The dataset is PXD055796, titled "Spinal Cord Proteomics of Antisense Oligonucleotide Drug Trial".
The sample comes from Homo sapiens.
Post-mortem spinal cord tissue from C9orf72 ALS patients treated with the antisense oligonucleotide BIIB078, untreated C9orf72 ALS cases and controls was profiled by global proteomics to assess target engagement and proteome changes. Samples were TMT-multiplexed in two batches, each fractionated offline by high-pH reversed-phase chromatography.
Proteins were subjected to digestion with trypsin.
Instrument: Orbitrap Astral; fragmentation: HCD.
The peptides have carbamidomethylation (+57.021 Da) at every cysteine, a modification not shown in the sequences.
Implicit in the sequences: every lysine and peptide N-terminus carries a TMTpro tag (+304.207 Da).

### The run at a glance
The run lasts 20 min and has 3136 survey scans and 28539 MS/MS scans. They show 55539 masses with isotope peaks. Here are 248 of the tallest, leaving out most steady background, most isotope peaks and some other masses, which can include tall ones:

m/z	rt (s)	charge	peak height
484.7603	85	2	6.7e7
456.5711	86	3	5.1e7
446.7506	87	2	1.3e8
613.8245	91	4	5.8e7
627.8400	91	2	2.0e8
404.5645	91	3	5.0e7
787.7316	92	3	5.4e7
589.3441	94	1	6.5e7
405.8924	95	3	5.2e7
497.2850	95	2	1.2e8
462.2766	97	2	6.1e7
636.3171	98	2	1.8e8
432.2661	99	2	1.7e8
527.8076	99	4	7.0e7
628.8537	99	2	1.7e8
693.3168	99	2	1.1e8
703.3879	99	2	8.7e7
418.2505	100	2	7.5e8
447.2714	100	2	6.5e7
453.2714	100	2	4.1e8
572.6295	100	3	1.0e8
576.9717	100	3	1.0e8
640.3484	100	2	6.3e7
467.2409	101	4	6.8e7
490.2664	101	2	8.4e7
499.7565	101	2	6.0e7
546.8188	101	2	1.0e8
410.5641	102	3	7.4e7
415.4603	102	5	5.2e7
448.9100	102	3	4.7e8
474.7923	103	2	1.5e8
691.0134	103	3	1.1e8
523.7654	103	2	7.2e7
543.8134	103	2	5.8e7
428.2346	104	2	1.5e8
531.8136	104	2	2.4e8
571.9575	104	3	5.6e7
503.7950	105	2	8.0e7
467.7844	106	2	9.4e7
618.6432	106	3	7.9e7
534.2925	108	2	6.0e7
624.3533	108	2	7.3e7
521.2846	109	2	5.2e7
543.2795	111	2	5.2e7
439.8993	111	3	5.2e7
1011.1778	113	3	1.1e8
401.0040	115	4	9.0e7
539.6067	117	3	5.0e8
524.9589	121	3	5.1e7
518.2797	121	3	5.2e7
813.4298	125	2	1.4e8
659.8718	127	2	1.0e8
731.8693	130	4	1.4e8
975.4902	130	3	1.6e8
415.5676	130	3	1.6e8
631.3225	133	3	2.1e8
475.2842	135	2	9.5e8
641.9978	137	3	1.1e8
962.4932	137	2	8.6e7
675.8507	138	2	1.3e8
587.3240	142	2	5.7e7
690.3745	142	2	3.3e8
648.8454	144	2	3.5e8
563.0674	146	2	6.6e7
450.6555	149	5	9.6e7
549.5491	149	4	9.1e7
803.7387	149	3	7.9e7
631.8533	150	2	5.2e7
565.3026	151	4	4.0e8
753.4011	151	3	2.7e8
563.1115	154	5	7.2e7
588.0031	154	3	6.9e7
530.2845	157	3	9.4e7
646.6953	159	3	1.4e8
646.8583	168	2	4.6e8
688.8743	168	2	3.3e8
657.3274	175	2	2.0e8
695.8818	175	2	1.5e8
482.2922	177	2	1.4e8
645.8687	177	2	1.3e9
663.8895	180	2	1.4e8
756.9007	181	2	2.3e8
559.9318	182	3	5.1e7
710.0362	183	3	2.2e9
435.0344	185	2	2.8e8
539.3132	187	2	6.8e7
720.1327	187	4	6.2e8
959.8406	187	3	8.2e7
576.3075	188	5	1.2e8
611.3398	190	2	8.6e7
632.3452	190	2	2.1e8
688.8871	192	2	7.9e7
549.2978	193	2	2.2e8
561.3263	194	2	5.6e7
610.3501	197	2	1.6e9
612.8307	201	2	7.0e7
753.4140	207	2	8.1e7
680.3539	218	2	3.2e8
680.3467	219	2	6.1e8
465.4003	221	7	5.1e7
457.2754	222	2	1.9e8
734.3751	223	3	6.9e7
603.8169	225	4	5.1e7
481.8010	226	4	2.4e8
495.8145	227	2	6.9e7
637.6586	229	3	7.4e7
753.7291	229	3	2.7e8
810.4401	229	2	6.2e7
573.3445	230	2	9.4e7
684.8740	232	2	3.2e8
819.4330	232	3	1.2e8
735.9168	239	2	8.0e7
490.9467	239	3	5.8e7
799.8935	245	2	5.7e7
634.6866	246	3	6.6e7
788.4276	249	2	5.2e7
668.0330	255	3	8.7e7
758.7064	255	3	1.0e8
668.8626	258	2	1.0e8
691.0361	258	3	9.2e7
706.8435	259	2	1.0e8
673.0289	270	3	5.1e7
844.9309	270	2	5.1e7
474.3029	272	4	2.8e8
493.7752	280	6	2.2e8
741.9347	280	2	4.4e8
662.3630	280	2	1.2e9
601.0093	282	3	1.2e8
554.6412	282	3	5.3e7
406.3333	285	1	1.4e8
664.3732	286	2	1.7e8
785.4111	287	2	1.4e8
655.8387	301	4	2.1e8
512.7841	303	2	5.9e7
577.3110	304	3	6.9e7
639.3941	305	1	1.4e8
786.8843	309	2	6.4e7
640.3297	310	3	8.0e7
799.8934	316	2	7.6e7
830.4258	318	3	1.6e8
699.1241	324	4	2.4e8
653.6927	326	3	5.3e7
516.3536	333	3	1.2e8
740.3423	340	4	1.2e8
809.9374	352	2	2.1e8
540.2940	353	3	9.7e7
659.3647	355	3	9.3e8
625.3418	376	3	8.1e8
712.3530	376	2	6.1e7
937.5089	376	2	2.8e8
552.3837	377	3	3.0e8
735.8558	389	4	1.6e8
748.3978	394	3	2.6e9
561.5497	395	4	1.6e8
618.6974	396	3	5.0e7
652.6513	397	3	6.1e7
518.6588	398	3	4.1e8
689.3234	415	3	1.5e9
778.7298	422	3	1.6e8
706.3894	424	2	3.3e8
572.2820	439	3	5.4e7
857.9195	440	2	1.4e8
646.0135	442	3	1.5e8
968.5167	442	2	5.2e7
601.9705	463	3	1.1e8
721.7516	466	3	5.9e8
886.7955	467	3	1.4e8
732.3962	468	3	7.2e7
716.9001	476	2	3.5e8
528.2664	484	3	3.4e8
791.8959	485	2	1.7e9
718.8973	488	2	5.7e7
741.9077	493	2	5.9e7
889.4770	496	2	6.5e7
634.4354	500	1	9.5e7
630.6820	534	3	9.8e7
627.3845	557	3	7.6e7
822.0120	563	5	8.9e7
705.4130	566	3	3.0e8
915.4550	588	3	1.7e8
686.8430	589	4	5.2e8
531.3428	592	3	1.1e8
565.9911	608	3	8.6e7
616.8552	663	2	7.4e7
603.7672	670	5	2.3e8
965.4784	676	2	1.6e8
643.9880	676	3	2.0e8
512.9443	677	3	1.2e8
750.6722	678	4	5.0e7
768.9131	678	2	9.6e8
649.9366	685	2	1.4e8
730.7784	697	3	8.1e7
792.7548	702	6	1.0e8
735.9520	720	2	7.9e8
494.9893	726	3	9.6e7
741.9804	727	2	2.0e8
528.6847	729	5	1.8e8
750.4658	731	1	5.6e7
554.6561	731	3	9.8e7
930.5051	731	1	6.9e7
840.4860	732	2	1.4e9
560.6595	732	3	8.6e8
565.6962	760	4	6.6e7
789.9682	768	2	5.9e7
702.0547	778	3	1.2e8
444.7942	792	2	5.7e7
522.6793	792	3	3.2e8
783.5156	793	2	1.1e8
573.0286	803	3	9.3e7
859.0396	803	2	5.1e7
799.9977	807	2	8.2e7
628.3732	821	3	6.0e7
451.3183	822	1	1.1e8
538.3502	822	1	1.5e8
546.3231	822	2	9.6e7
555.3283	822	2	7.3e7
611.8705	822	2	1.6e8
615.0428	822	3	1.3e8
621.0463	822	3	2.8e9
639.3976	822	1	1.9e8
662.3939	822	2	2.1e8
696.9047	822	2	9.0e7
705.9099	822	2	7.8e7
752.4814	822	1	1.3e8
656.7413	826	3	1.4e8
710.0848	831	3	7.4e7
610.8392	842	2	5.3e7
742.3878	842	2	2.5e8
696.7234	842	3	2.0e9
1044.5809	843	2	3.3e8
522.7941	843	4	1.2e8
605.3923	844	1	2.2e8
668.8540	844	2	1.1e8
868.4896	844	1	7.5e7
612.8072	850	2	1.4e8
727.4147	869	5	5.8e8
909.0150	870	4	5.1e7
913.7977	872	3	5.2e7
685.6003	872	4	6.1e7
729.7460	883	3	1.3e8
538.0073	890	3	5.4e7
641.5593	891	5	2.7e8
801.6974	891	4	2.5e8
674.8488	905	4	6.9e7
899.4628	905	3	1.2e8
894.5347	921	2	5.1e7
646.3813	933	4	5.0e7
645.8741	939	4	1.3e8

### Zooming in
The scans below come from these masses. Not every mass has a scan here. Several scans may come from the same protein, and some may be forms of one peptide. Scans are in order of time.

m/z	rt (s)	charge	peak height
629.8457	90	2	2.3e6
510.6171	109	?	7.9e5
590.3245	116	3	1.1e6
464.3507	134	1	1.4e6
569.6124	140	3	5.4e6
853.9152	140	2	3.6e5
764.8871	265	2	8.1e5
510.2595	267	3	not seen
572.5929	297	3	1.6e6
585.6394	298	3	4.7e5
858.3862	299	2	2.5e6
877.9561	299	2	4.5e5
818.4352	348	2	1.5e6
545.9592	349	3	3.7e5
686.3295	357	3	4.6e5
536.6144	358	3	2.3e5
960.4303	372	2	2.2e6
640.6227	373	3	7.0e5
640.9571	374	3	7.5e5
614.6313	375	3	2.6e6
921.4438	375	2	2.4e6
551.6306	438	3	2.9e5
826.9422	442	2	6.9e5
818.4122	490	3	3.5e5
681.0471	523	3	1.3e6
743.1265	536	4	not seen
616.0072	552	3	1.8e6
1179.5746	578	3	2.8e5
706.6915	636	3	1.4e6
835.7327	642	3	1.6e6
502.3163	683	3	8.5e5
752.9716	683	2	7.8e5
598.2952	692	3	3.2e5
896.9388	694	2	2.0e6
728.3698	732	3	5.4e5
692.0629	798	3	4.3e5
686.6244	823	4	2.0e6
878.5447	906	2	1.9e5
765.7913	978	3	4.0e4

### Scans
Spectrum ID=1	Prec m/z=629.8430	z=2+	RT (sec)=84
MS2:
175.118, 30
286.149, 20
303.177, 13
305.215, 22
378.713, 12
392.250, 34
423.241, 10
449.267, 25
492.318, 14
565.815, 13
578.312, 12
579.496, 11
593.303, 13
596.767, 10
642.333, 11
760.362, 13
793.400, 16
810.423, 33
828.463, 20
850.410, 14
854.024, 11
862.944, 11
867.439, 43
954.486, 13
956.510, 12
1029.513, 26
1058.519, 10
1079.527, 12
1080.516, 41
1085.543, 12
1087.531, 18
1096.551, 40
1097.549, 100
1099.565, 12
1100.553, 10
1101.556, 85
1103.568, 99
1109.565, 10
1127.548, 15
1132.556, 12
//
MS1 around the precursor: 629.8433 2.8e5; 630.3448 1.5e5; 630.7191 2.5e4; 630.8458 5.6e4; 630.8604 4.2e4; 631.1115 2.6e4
Interpreted peaks: 175.118 (y1), 303.177 (y2), 642.333 (y6), 810.423 (y8), 867.439 (y9), 392.250 (b1), 449.267 (b2), 828.463 (b7), 956.510 (b8), 286.149 (y2-NH3), 793.400 (y8-NH3), 850.410 (y9-NH3), 492.318 (a3), 305.215 (whole tag)
Suggested sequence: SGAPPGGQQR 99%
From: Synapsin-1 (SYN1, P17600)

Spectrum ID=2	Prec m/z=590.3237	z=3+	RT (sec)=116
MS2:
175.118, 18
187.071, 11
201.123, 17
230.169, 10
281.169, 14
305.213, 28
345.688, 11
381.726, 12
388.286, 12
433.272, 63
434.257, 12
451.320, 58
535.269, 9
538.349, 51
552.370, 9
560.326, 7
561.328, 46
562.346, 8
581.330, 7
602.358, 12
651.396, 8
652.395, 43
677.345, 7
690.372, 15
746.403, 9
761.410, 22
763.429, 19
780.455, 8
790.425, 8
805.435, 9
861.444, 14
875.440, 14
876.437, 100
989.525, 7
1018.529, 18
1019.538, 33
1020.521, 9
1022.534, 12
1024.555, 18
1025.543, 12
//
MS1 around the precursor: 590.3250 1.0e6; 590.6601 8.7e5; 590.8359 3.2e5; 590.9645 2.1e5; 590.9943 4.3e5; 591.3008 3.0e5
Interpreted peaks: 451.320 (y1), 538.349 (y2), 652.395 (y3), 780.455 (y4), 433.272 (b1), 561.328 (b2), 690.372 (b3), 761.410 (b4), 876.437 (b5), 989.525 (b6), 763.429 (y4-NH3), 381.726 (y4-H2O++), 187.071 (int. AD), 305.213 (whole tag)
Suggested sequence: QQEADIQNSK 99%
From: Golgin subfamily B member 1 (GOLGB1, Q14789)

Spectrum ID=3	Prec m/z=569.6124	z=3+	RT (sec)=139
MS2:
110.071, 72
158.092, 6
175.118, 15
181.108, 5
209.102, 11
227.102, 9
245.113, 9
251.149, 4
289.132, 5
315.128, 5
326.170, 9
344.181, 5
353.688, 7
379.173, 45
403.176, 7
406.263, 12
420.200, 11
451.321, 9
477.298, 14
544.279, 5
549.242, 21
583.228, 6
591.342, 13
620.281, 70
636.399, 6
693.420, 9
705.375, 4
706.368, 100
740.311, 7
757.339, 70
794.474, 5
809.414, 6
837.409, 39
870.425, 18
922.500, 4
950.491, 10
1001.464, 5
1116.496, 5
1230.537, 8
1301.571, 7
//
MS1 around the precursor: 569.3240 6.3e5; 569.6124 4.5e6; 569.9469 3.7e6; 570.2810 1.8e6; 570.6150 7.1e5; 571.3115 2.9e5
Interpreted peaks: 175.118 (y1), 420.200 (y3), 549.242 (y4), 620.281 (y5), 757.339 (y6), 379.173 (y6++), 870.425 (y7), 1001.464 (y8), 1116.496 (y9), 1230.537 (y10), 1301.571 (y11), 406.263 (b1), 477.298 (b2), 591.342 (b3), 706.368 (b4), 837.409 (b5), 950.491 (b6), 544.279 (b7++), 158.092 (y1-NH3), 289.132 (y2-NH3), 403.176 (y3-NH3), 740.311 (y6-NH3), 809.414 (a5), 922.500 (a6), 181.108 (int. HA-CO), 209.102 (int. HA), 251.149 (int. IH), 315.128 (int. AEN), 110.071 (imm. H)
Suggested sequence: TANDMIHAENMR 99%
From: Moesin (MSN, P26038)

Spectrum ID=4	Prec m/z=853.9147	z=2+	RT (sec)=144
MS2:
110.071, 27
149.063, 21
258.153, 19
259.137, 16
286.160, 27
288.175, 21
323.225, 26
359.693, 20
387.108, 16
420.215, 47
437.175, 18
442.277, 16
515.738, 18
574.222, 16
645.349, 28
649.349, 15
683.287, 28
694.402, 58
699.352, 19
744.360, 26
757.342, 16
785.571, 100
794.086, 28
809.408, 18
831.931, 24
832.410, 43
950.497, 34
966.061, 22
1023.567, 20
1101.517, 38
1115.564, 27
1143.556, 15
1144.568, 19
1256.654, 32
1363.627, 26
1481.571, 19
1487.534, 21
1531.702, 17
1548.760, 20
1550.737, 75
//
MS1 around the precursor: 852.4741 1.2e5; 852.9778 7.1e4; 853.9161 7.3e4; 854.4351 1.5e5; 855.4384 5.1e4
Interpreted peaks: 757.342 (y6), 950.497 (b6), 110.071 (imm. H)
Suggested sequence: TANDMIHAENMR 60%
From: Moesin (MSN, P26038), if the peptide is right

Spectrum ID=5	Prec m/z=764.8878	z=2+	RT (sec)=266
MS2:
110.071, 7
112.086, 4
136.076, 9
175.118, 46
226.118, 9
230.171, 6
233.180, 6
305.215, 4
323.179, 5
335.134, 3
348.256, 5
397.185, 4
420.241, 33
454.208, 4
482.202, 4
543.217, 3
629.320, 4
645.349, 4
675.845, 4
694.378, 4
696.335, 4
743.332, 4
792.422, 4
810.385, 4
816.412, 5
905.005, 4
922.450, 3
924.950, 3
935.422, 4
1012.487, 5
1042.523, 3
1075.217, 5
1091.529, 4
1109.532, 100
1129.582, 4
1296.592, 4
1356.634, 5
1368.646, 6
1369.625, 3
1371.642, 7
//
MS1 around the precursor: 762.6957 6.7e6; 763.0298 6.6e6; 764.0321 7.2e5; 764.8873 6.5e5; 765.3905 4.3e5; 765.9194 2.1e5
Interpreted peaks: 175.118 (y1), 1012.487 (y8), 1109.532 (y9), 420.241 (b1), 645.349 (b3), 816.412 (b5), 696.335 (y5-NH3), 1091.529 (y9-H2O), 226.118 (int. PQ), 335.134 (int. GNY), 482.202 (int. GNYF), 112.086 (imm. R-NH3), 136.076 (imm. Y), 305.215 (whole tag)
Suggested sequence: DPQGNYFIDR 98%
From: BTB/POZ domain-containing protein KCTD6 (KCTD6, Q8NC69)

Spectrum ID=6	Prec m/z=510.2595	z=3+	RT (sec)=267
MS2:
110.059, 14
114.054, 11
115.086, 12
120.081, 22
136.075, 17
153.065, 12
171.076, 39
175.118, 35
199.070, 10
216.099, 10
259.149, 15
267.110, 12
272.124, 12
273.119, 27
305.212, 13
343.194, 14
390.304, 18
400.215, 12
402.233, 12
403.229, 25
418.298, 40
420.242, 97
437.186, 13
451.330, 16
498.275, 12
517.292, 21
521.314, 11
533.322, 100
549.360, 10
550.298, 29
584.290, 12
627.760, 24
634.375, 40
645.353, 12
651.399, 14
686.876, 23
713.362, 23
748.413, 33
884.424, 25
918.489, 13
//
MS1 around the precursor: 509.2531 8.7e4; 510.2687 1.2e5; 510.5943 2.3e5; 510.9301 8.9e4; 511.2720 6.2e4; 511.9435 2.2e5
The same neutral mass as scan 5, at another charge and at about the same time. Recurring here: that scan's b1, b3 and y1.
Interpreted peaks: 175.118 (y1), 403.229 (y3), 550.298 (y4), 713.362 (y5), 884.424 (y7), 420.242 (b1), 517.292 (b2), 645.353 (b3), 273.119 (y2-NH3), 120.081 (imm. F), 136.075 (imm. Y), 305.212 (whole tag)
Suggested sequence: DPQGNYFIDR 99%
From: BTB/POZ domain-containing protein KCTD6 (KCTD6, Q8NC69)

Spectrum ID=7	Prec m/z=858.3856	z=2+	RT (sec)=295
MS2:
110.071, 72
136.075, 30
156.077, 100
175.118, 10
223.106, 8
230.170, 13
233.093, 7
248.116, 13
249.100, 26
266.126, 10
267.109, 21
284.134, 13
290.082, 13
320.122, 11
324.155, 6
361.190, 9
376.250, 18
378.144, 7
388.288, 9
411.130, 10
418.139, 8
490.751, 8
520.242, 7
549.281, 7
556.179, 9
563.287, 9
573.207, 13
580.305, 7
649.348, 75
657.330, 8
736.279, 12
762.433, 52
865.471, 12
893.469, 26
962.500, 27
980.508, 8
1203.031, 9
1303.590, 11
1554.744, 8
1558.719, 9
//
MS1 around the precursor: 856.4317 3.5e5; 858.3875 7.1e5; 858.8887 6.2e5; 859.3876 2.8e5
Interpreted peaks: 156.077 (y1), 284.134 (y2), 573.207 (y4), 736.279 (y5), 376.250 (b1), 649.348 (b4), 762.433 (b5), 893.469 (b6), 980.508 (b7), 1303.590 (b9), 266.126 (y2-H2O), 267.109 (y2-NH3), 556.179 (y4-NH3), 962.500 (b7-H2O), 865.471 (a6), 290.082 (int. CE), 411.130 (int. SYC), 418.139 (int. CEQ), 110.071 (imm. H), 136.075 (imm. Y)
Suggested sequence: AASDLMSYCEQH 99%
From: Guanine nucleotide-binding protein G(I)/G(S)/G(O) subunit gamma-7 (GNG7, O60262)

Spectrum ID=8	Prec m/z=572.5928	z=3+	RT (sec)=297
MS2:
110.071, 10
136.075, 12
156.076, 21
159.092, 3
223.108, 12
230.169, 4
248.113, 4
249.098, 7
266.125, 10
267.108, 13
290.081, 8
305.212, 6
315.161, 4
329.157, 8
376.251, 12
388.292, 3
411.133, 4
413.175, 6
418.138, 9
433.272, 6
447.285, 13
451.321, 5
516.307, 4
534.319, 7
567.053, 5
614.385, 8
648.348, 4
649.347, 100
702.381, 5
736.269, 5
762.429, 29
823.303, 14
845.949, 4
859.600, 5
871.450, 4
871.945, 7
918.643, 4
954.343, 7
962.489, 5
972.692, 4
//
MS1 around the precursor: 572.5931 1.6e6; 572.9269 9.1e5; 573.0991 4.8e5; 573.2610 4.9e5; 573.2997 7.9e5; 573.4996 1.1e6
Same neutral mass as scan 7, in a different charge state and at about the same time. Shared peaks include that scan's b1, b4, b5, y1 and y5.
Interpreted peaks: 156.076 (y1), 413.175 (y3), 736.269 (y5), 823.303 (y6), 954.343 (y7), 376.251 (b1), 447.285 (b2), 534.319 (b3), 649.347 (b4), 762.429 (b5), 266.125 (y2-H2O), 267.108 (y2-NH3), 516.307 (b3-H2O), 962.489 (b7-H2O), 290.081 (int. CE), 411.133 (int. SYC), 418.138 (int. CEQ), 110.071 (imm. H), 136.075 (imm. Y), 305.212 (whole tag)
Suggested sequence: AASDLMSYCEQH 99%
From: Guanine nucleotide-binding protein G(I)/G(S)/G(O) subunit gamma-7 (GNG7, O60262)

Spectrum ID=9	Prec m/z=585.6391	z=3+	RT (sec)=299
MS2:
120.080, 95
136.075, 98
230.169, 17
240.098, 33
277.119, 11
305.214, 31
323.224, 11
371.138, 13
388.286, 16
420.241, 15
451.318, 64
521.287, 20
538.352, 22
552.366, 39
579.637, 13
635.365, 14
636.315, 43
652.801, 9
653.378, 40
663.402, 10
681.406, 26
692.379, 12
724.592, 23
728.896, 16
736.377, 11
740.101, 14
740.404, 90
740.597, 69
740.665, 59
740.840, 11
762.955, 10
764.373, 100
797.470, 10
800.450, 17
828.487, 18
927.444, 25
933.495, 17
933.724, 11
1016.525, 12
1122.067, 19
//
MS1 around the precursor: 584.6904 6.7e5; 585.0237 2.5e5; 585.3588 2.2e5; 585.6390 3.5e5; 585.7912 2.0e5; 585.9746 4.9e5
Interpreted peaks: 451.318 (y1), 552.366 (y2), 681.406 (y3), 420.241 (b1), 521.287 (b2), 636.315 (b3), 764.373 (b4), 927.444 (b5), 663.402 (y3-H2O), 736.377 (a4), 579.637 (precursor-H2O+++), 277.119 (int. FE), 120.080 (imm. F), 136.075 (imm. Y), 305.214 (whole tag)
Suggested sequence: DTDQYFETK 99%
From: Very large A-kinase anchor protein (CRYBG3, Q68DQ2)

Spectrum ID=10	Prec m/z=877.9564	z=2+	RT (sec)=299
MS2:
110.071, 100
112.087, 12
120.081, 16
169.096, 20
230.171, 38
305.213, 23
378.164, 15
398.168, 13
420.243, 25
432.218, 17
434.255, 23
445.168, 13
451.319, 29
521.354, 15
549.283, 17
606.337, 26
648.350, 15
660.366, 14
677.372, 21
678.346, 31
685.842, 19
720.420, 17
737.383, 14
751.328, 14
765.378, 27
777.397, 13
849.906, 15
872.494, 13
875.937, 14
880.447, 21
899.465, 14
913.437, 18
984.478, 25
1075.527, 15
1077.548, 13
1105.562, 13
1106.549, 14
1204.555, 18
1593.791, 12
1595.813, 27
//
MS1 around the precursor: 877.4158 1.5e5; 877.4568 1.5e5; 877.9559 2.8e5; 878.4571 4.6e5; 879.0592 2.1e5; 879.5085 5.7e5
Interpreted peaks: 451.319 (y1), 420.243 (b1), 120.081 (imm. F), 305.213 (whole tag)
Suggested sequence: DTDQYFETK 90%
From: Very large A-kinase anchor protein (CRYBG3, Q68DQ2)

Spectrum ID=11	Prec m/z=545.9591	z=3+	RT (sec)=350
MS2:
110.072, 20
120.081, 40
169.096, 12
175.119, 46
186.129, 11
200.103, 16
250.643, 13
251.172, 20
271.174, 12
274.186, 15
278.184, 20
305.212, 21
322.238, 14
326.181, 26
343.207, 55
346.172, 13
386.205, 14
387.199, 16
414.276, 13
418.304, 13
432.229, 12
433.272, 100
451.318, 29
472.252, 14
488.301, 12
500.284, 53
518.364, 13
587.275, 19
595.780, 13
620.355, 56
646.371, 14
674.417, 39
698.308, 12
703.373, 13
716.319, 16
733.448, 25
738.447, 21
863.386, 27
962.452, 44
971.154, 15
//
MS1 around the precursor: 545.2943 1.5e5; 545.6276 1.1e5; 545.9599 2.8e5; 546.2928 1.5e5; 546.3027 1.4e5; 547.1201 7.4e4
Interpreted peaks: 175.119 (y1), 343.207 (y3), 472.252 (y4), 587.275 (y5), 716.319 (y6), 863.386 (y7), 962.452 (y8), 433.272 (b1), 674.417 (b3), 326.181 (y3-NH3), 698.308 (y6-H2O), 518.364 (a2), 169.096 (int. PA), 120.081 (imm. F), 305.212 (whole tag)
Suggested sequence: QIQVFEDEPAR 99%
From: Interleukin-1 receptor accessory protein (IL1RAP, Q9NPH3)

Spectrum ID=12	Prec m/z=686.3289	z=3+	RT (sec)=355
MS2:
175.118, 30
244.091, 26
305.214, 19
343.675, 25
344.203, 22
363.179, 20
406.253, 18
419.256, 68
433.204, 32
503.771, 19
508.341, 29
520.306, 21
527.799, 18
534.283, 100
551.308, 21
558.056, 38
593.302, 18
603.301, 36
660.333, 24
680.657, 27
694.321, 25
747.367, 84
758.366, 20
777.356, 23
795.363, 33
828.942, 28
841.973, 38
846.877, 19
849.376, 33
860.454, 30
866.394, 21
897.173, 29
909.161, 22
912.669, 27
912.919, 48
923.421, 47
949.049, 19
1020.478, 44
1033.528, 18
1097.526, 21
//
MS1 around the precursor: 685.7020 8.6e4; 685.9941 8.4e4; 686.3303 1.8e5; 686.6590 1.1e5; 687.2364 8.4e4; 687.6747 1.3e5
Interpreted peaks: 175.118 (y1), 433.204 (y3), 660.333 (y5), 747.367 (y6), 860.454 (y7), 1020.478 (y8), 419.256 (b1), 534.283 (b2), 694.321 (b3), 795.363 (b4), 923.421 (b5), 777.356 (b4-H2O), 244.091 (int. NE), 305.214 (whole tag)
Suggested sequence: NDCTQLCLSLNEER via the M+1 peak 99%
From: Leucine zipper protein 1 (LUZP1, Q86V48)

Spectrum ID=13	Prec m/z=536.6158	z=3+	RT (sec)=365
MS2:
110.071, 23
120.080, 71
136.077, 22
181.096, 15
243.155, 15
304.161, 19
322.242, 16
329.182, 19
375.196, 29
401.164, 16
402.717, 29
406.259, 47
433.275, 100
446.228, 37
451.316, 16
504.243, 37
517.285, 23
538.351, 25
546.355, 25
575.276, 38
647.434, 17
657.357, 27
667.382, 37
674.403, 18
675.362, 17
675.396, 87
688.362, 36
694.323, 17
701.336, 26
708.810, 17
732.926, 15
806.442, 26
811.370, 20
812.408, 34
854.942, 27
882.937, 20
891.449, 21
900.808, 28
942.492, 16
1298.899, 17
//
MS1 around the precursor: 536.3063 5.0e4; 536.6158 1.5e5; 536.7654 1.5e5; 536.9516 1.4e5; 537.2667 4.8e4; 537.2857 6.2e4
Interpreted peaks: 304.161 (y2), 375.196 (y3), 504.243 (y4), 575.276 (y5), 688.362 (y6), 433.275 (b1), 546.355 (b2), 675.396 (b3), 806.442 (b4), 401.164 (int. AEAE)
Suggested sequence: QLEMNLAEAER 99%
From: Golgin subfamily B member 1 (GOLGB1, Q14789)

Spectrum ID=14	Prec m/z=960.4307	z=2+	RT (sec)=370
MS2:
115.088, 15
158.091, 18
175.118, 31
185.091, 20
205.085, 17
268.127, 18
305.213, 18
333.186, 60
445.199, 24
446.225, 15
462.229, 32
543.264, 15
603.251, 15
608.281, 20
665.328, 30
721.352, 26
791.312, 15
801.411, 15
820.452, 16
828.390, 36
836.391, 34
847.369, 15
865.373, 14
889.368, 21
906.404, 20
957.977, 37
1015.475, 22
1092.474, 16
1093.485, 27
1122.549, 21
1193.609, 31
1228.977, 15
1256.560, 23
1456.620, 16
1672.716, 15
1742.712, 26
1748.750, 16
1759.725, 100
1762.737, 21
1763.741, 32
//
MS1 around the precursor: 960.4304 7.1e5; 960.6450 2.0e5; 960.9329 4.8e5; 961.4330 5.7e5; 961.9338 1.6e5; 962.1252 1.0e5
Interpreted peaks: 175.118 (y1), 333.186 (y3), 462.229 (y4), 906.404 (y8), 1092.474 (y9), 665.328 (b3), 828.390 (b4), 158.091 (y1-NH3), 445.199 (y4-NH3), 889.368 (y8-NH3), 305.213 (whole tag)
Suggested sequence: CAEYWPSMEEGTR 99%
From: Receptor-type tyrosine-protein phosphatase C (PTPRC, P08575)

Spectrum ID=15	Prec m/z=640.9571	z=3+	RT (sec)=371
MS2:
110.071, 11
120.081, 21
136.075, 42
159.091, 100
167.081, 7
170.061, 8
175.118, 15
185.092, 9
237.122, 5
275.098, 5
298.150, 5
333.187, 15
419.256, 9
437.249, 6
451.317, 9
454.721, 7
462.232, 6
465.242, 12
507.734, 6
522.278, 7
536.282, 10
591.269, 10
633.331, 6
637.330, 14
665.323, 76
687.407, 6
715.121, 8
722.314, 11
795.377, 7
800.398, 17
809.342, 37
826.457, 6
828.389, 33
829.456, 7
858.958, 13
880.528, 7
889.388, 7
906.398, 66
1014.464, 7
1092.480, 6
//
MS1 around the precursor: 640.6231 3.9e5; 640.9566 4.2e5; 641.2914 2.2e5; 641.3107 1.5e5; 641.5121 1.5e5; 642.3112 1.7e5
Interpreted peaks: 175.118 (y1), 333.187 (y3), 462.232 (y4), 591.269 (y5), 722.314 (y6), 809.342 (y7), 906.398 (y8), 1092.480 (y9), 465.242 (b1), 536.282 (b2), 665.323 (b3), 828.389 (b4), 1014.464 (b5), 437.249 (a1), 637.330 (a3), 167.081 (int. PS-H2O), 185.092 (int. PS), 136.075 (imm. Y), 159.091 (imm. W)
Suggested sequence: CAEYWPSMEEGTR via the M+1 peak 99%
From: Receptor-type tyrosine-protein phosphatase C (PTPRC, P08575)

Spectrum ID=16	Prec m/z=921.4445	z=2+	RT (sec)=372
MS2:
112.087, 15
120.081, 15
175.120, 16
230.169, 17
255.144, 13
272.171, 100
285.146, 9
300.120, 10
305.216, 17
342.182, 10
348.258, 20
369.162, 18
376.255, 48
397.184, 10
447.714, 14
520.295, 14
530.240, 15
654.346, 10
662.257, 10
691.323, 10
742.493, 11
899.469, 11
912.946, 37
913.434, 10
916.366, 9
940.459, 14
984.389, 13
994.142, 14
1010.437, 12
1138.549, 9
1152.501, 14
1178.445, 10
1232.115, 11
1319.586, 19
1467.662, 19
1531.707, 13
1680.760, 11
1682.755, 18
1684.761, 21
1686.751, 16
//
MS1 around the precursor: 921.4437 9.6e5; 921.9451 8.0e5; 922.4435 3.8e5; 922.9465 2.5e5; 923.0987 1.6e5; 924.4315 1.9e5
Interpreted peaks: 175.120 (y1), 272.171 (y2), 1319.586 (y10), 376.255 (b1), 940.459 (b5), 255.144 (y2-NH3), 348.258 (a1), 912.946 (precursor-NH3++), 112.087 (imm. R-NH3), 120.081 (imm. F), 305.216 (whole tag)
Suggested sequence: AFCQEMLQEEPR 90%
From: Retinol dehydrogenase 14 (RDH14, Q9HBH5)

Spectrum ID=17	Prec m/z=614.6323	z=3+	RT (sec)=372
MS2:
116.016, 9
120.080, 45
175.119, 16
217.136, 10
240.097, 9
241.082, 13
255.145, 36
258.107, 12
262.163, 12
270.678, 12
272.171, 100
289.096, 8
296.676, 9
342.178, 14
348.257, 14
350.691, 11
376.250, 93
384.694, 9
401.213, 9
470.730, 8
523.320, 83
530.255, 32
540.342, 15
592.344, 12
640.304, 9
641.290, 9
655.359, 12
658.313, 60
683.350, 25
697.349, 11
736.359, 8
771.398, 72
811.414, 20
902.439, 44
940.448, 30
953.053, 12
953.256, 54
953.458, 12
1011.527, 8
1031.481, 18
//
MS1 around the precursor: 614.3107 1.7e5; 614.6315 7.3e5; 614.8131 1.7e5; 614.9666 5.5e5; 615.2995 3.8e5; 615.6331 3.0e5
The same neutral mass as scan 16, in a different charge state and at about the same time. Shared peaks include that scan's b1, b5, y1 and y2.
Interpreted peaks: 175.119 (y1), 272.171 (y2), 401.213 (y3), 530.255 (y4), 658.313 (y5), 771.398 (y6), 902.439 (y7), 1031.481 (y8), 376.250 (b1), 523.320 (b2), 683.350 (b3), 811.414 (b4), 940.448 (b5), 255.145 (y2-NH3), 640.304 (y5-H2O), 641.290 (y5-NH3), 348.257 (a1), 655.359 (a3), 240.097 (int. QE-H2O), 258.107 (int. QE), 289.096 (int. CQ), 120.080 (imm. F)
Suggested sequence: AFCQEMLQEEPR 99%
From: Retinol dehydrogenase 14 (RDH14, Q9HBH5)

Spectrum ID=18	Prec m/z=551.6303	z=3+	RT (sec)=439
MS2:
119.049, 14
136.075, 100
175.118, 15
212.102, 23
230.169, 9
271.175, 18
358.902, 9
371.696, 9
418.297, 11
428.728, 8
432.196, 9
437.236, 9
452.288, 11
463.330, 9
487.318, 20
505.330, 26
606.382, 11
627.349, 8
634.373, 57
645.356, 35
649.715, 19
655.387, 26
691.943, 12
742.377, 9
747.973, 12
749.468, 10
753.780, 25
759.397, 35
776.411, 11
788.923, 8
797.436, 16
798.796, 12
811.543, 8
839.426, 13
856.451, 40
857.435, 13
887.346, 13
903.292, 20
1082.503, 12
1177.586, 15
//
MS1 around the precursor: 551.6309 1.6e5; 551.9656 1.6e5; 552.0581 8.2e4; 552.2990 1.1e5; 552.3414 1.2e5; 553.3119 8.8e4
Interpreted peaks: 175.118 (y1), 645.356 (y5), 759.397 (y6), 856.451 (y7), 428.728 (y7++), 418.297 (b1), 505.330 (b2), 634.373 (b3), 797.436 (b4), 271.175 (y2-NH3), 627.349 (y5-H2O), 742.377 (y6-NH3), 839.426 (y7-NH3), 487.318 (b2-H2O), 606.382 (a3), 212.102 (int. PN), 136.075 (imm. Y)
Suggested sequence: LSEYPNVEELR 99%
From: Rho guanine nucleotide exchange factor 12 (ARHGEF12, Q9NZN5)

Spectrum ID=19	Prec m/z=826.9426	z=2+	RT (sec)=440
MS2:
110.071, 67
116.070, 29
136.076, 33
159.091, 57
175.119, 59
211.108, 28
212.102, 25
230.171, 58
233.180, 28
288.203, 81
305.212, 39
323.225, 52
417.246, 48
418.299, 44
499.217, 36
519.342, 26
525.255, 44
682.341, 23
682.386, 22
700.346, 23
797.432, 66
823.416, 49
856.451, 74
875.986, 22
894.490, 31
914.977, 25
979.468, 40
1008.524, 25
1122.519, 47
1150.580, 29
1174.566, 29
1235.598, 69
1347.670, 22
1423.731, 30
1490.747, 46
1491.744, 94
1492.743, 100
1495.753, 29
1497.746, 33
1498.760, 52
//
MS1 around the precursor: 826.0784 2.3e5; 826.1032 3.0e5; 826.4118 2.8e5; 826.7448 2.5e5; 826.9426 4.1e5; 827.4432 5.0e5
The same neutral mass as scan 18, in a different charge state and at about the same time. Recurring here: scan 18's b1, b4, y1 and y7.
Interpreted peaks: 175.119 (y1), 288.203 (y2), 417.246 (y3), 856.451 (y7), 1235.598 (y10), 418.299 (b1), 797.432 (b4), 894.490 (b5), 1008.524 (b6), 1347.670 (b9-H2O), 682.341 (int. PNVEEL), 136.076 (imm. Y), 305.212 (whole tag)
Suggested sequence: LSEYPNVEELR 99%
From: Rho guanine nucleotide exchange factor 12 (ARHGEF12, Q9NZN5)

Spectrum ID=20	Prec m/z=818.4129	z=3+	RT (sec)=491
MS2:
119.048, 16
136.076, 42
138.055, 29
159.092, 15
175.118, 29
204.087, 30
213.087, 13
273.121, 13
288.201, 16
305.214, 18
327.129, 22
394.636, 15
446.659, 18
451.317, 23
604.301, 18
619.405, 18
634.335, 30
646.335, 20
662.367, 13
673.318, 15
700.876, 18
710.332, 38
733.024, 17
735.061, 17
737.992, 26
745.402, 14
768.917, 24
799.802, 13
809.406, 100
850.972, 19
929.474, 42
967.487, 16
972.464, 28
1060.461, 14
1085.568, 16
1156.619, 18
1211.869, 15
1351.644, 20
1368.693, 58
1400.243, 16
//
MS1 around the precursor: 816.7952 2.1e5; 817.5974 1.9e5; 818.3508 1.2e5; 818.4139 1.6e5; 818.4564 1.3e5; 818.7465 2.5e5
Interpreted peaks: 175.118 (y1), 929.474 (y8), 1156.619 (y10), 1368.693 (y12), 710.332 (b3), 809.406 (b4), 972.464 (b5), 1085.568 (b6), 1351.644 (y12-NH3), 646.335 (b3-CH4SO), 745.402 (b4-CH4SO), 213.087 (int. PD), 327.129 (int. PDN), 136.076 (imm. Y), 305.214 (whole tag)
Suggested sequence: M[Oxidation]EEVYLPDNINEGQVQVR 90%
From: Prostaglandin reductase 2 (PTGR2, Q8N8N7)

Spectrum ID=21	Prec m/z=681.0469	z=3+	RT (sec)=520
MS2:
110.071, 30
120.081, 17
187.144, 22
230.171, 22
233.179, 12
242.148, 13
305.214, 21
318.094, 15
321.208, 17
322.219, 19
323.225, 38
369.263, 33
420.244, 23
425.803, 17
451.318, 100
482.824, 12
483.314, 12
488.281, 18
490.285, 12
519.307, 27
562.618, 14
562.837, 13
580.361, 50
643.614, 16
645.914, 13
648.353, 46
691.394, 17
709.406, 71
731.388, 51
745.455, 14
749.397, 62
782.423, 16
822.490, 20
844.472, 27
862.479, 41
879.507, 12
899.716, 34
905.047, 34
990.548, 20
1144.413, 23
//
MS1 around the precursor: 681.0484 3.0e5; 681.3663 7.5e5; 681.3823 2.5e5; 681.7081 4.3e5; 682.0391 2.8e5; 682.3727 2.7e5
Interpreted peaks: 451.318 (y1), 580.361 (y2), 709.406 (y3), 822.490 (y4), 420.244 (b1), 519.307 (b2), 648.353 (b3), 749.397 (b4), 862.479 (b5), 990.548 (b6), 691.394 (y3-H2O), 731.388 (b4-H2O), 844.472 (b5-H2O), 242.148 (int. LQ), 305.214 (whole tag)
Suggested sequence: DVETLQQTIEEK 99%
From: Golgin subfamily B member 1 (GOLGB1, Q14789)

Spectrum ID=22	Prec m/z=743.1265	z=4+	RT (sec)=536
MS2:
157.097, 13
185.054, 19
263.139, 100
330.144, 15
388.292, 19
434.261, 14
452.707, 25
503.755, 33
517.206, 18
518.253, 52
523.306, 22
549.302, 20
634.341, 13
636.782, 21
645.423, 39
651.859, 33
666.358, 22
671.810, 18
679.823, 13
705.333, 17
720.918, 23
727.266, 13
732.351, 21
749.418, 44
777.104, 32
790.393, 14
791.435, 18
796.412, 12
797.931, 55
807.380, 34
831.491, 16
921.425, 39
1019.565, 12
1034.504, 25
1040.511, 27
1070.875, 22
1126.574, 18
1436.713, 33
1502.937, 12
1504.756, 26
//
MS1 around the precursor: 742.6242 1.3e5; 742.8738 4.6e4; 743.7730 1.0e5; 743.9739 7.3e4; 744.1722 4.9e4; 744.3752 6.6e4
Interpreted peaks: 263.139 (y2), 796.412 (y13++), 434.261 (b1), 807.380 (b5), 921.425 (b6), 1034.504 (b7)
Suggested sequence: ENGSDNLPSSAGSGDKPLSDPAPF via the M+2 peak 90%
From: Tumor protein D54 (TPD52L2, O43399)

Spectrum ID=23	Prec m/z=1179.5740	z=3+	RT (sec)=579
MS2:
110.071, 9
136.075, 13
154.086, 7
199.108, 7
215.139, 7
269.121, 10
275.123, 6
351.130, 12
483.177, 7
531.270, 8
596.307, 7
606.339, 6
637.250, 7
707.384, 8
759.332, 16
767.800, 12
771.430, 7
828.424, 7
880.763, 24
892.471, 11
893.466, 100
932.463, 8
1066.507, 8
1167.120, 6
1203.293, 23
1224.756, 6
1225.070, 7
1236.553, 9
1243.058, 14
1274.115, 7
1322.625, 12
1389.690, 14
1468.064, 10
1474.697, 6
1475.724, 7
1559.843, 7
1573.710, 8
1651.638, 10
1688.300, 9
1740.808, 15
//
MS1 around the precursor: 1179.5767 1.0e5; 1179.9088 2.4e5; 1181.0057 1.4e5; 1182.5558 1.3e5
Interpreted peaks: 1274.115 (y19++), 1322.625 (y20++), 893.466 (b5), 1474.697 (b10), 1225.070 (b19-NH3++), 110.071 (imm. H)
Suggested sequence: SSWIDPPEEEHSPQLTQAELESCMK 60%
From: Anoctamin-8 (ANO8, Q9HCE9), if the peptide is right

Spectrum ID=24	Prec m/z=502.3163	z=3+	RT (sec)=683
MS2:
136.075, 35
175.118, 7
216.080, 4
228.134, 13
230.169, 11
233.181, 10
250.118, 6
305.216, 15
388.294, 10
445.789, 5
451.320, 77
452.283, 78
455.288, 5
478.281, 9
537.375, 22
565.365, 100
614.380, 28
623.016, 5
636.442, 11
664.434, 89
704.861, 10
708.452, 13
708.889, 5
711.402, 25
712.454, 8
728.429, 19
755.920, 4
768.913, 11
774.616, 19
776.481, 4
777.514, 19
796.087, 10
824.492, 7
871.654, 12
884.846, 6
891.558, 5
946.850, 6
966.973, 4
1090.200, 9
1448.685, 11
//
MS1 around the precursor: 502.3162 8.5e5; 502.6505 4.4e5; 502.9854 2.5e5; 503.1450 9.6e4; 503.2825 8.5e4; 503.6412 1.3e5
Interpreted peaks: 451.320 (y1), 614.380 (y2), 728.429 (y3), 452.283 (b1), 565.365 (b2), 664.434 (b3), 777.514 (b4), 891.558 (b5), 711.402 (y3-NH3), 824.492 (y4-NH3), 537.375 (a2), 636.442 (a3), 228.134 (int. LN), 136.075 (imm. Y), 305.216 (whole tag)
Suggested sequence: FLVLNYK 99%
From: Prostaglandin reductase 2 (PTGR2, Q8N8N7)

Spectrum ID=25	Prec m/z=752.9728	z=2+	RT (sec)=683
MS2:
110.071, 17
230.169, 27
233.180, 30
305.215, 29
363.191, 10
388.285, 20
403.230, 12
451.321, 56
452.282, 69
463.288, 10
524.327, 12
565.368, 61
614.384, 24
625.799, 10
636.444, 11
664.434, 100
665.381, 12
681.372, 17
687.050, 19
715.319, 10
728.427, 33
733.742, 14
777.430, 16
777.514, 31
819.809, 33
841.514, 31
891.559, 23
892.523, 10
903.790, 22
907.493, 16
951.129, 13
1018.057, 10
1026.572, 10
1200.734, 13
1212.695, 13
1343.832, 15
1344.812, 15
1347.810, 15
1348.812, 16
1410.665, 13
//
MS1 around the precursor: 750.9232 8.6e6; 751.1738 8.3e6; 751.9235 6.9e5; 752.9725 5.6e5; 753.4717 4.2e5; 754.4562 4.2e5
Same neutral mass as scan 24, in a different charge state and at about the same time. The peaks in common include that scan's b1, b2, b3, b4, b5, y1, y2 and y3.
Interpreted peaks: 451.321 (y1), 614.384 (y2), 728.427 (y3), 841.514 (y4), 452.282 (b1), 565.368 (b2), 664.434 (b3), 777.514 (b4), 891.559 (b5), 636.444 (a3), 305.215 (whole tag)
Suggested sequence: FLVLNYK 99%
From: Prostaglandin reductase 2 (PTGR2, Q8N8N7)

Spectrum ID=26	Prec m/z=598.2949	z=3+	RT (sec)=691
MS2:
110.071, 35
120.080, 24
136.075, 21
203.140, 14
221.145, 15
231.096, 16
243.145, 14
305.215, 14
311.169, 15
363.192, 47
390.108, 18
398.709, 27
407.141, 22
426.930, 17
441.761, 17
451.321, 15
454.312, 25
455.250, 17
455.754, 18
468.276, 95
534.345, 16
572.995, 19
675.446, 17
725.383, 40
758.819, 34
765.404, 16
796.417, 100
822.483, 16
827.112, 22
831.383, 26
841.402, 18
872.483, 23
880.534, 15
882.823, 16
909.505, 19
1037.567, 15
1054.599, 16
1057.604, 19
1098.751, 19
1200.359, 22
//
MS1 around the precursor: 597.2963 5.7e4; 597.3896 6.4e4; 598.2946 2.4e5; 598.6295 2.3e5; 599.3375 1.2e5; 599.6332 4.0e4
Interpreted peaks: 203.140 (y2), 468.276 (b1), 725.383 (b3), 796.417 (b4), 909.505 (b5), 1037.567 (b6), 136.075 (imm. Y), 305.215 (whole tag)
Suggested sequence: YEQAIQCYTEAI 99%
From: Mitochondrial import receptor subunit TOM70 (TOMM70, O94826)

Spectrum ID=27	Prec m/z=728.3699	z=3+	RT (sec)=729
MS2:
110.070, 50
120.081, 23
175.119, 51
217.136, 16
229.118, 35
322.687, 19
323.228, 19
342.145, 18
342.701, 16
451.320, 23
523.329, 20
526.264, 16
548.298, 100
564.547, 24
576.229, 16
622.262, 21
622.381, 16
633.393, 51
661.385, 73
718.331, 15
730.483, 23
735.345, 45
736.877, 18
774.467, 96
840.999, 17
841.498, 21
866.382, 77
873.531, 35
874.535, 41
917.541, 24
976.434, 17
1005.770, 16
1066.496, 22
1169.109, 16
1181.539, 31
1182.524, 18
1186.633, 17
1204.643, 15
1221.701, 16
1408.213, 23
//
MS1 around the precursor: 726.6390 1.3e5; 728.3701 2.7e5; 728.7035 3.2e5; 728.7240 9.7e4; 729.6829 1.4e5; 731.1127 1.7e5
Interpreted peaks: 175.119 (y1), 622.262 (y5), 735.345 (y6), 866.382 (y7), 1066.496 (y9), 1181.539 (y10), 548.298 (b2), 661.385 (b3), 774.467 (b4), 873.531 (b5), 1204.643 (b8), 718.331 (y6-NH3), 1186.633 (b8-H2O), 633.393 (a3), 229.118 (int. VE)
Suggested sequence: ENLLVEDSLMIECSAR 99%
From: Heat shock 70 kDa protein 14 (HSPA14, Q0VDF9)

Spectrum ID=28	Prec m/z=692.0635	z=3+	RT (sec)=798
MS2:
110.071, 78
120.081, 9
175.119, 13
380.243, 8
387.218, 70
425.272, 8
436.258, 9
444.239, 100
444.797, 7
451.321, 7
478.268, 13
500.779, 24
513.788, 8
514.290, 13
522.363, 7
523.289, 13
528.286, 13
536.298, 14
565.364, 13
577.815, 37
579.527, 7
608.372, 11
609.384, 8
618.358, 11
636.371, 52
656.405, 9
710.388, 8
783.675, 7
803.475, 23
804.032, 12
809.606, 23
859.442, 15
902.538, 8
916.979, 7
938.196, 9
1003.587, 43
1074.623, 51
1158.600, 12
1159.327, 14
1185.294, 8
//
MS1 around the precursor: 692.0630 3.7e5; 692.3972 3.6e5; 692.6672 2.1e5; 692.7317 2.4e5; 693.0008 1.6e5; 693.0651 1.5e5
Interpreted peaks: 175.119 (y1), 656.405 (y6), 803.475 (y7), 902.538 (y8), 1003.587 (y9), 1074.623 (y10), 436.258 (b1), 523.289 (b2), 636.371 (b3), 387.218 (b4++), 444.239 (b5++), 500.779 (b6++), 536.298 (b7++), 618.358 (b3-H2O), 577.815 (b8-H2O++), 608.372 (a3), 425.272 (int. PTLL), 110.071 (imm. H), 120.081 (imm. F)
Suggested sequence: MSLHNLATVFGPTLLR 99%
From: Active breakpoint cluster region-related protein (ABR, Q12979) (or a close relative)

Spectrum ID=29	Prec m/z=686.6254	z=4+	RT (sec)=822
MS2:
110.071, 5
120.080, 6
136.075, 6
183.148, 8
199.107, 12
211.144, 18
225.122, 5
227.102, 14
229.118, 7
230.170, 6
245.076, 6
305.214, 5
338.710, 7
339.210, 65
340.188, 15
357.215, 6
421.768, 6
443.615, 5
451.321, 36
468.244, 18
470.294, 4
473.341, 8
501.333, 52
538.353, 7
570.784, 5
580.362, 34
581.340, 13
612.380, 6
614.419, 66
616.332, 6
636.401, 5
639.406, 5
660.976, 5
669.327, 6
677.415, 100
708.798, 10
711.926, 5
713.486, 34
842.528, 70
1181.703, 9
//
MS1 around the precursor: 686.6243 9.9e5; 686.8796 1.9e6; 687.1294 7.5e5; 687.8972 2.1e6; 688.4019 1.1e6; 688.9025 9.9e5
Interpreted peaks: 451.321 (y1), 580.362 (y2), 677.415 (y3), 339.210 (y3++), 501.333 (b2), 614.419 (b3), 713.486 (b4), 842.528 (b5), 1181.703 (b8), 473.341 (a2), 183.148 (int. PL-CO), 199.107 (int. EP-CO), 211.144 (int. PL), 227.102 (int. EP), 229.118 (int. VE), 245.076 (int. DE), 340.188 (int. EPL), 468.244 (int. PLEQ), 305.214 (whole tag)
Suggested sequence: PVIVEPLEQLDDEDGLPEK 90%
From: Splicing factor, proline- and glutamine-rich (SFPQ, P23246)

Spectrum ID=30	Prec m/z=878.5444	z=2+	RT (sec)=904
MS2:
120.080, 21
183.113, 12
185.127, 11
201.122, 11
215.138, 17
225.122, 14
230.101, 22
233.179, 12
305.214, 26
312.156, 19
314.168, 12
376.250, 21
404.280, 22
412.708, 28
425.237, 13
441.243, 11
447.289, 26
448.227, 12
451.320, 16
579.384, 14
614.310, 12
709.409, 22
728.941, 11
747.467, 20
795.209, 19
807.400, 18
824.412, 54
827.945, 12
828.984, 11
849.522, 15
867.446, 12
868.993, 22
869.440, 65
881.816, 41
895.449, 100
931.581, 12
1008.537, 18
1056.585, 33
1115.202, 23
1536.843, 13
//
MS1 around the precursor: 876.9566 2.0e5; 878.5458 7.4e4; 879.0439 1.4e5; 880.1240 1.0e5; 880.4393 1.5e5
Interpreted peaks: 451.320 (y1), 579.384 (y2), 747.467 (b4), 931.581 (b6), 709.409 (y3-NH3), 120.080 (imm. F), 305.214 (whole tag)
Suggested sequence: IESLIAVFQK 65%
From: Protein S100-A11 (S100A11, P31949), if the peptide is right

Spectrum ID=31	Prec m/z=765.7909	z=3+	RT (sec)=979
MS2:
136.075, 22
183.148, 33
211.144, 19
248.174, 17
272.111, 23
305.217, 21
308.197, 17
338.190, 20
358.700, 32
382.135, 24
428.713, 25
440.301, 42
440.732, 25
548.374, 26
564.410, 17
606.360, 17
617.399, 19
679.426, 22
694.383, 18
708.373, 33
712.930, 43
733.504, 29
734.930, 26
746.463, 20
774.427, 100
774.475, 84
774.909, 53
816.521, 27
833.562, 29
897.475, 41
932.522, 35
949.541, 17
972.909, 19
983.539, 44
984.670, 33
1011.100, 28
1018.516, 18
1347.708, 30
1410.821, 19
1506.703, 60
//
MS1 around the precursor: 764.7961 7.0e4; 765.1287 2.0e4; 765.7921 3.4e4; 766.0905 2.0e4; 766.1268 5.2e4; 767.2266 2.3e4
Interpreted peaks: 564.410 (y2), 984.670 (y6), 305.217 (whole tag)
Suggested sequence: FMDASALTGIPLPLIK 50%; SRLYGAAYEKPK 15%
Another sequence also explains some of the peaks.
From: Cyclin-dependent kinase 2 (CDK2, P24941), if the peptide is right

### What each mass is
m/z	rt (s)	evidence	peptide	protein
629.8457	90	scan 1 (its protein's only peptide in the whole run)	SGAPPGGQQR	SYN1 (rests on one peptide)
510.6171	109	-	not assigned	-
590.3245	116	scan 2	QQEADIQNSK	GOLGB1
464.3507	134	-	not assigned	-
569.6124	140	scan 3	TANDMIHAENMR	MSN
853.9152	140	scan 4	TANDMIHAENMR (uncertain)	MSN, if the peptide is right
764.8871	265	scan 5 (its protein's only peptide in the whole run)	DPQGNYFIDR	KCTD6 (rests on one peptide)
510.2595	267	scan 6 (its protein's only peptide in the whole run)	DPQGNYFIDR	KCTD6 (rests on one peptide)
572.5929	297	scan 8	AASDLMSYCEQH	GNG7
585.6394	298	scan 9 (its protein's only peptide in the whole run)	DTDQYFETK	CRYBG3 (rests on one peptide)
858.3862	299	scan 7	AASDLMSYCEQH	GNG7
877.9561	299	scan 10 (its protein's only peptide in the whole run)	DTDQYFETK	CRYBG3 (rests on one peptide)
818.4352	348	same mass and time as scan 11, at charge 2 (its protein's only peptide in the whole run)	QIQVFEDEPAR	IL1RAP (rests on one peptide)
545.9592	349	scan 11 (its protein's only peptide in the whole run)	QIQVFEDEPAR	IL1RAP (rests on one peptide)
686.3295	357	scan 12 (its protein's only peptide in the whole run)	NDCTQLCLSLNEER via the M+1 peak	LUZP1 (rests on one peptide)
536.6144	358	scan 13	QLEMNLAEAER	GOLGB1
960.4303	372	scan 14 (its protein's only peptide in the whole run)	CAEYWPSMEEGTR	PTPRC (rests on one peptide)
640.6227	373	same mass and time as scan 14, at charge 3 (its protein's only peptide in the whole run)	CAEYWPSMEEGTR	PTPRC (rests on one peptide)
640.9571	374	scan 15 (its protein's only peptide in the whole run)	CAEYWPSMEEGTR via the M+1 peak	PTPRC (rests on one peptide)
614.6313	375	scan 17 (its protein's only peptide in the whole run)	AFCQEMLQEEPR	RDH14 (rests on one peptide)
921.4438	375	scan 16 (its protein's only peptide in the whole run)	AFCQEMLQEEPR	RDH14 (rests on one peptide)
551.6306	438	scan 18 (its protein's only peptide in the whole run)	LSEYPNVEELR	ARHGEF12 (rests on one peptide)
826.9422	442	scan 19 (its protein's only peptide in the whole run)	LSEYPNVEELR	ARHGEF12 (rests on one peptide)
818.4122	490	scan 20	M[Oxidation]EEVYLPDNINEGQVQVR	PTGR2
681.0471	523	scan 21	DVETLQQTIEEK	GOLGB1
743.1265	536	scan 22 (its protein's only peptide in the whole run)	ENGSDNLPSSAGSGDKPLSDPAPF via the M+2 peak	TPD52L2 (rests on one peptide)
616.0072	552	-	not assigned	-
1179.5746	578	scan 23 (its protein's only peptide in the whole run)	SSWIDPPEEEHSPQLTQAELESCMK (uncertain)	ANO8, if the peptide is right (rests on one peptide)
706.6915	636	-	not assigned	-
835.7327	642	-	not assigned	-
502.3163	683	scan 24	FLVLNYK	PTGR2
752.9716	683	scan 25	FLVLNYK	PTGR2
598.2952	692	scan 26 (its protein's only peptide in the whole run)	YEQAIQCYTEAI	TOMM70 (rests on one peptide)
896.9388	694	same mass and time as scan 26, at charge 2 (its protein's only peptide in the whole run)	YEQAIQCYTEAI	TOMM70 (rests on one peptide)
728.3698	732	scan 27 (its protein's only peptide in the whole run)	ENLLVEDSLMIECSAR	HSPA14 (rests on one peptide)
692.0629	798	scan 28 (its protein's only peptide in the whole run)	MSLHNLATVFGPTLLR	ABR (or a close relative) (rests on one peptide)
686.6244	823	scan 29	PVIVEPLEQLDDEDGLPEK	SFPQ
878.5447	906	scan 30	IESLIAVFQK (uncertain)	S100A11, if the peptide is right
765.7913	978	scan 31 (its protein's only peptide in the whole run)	FMDASALTGIPLPLIK (only a guess)	CDK2, if the peptide is right (rests on one peptide)

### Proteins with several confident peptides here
- Scans 2, 13 and 21: 3 peptides of Golgin subfamily B member 1 (GOLGB1, Q14789). These scans cover residues 768-778, 888-899 and 2344-2353 of its 3259 residues.
- Scans 20, 24 and 25: 2 peptides of Prostaglandin reductase 2 (PTGR2, Q8N8N7). These scans cover residues 25-42 and 287-293 of its 351 residues.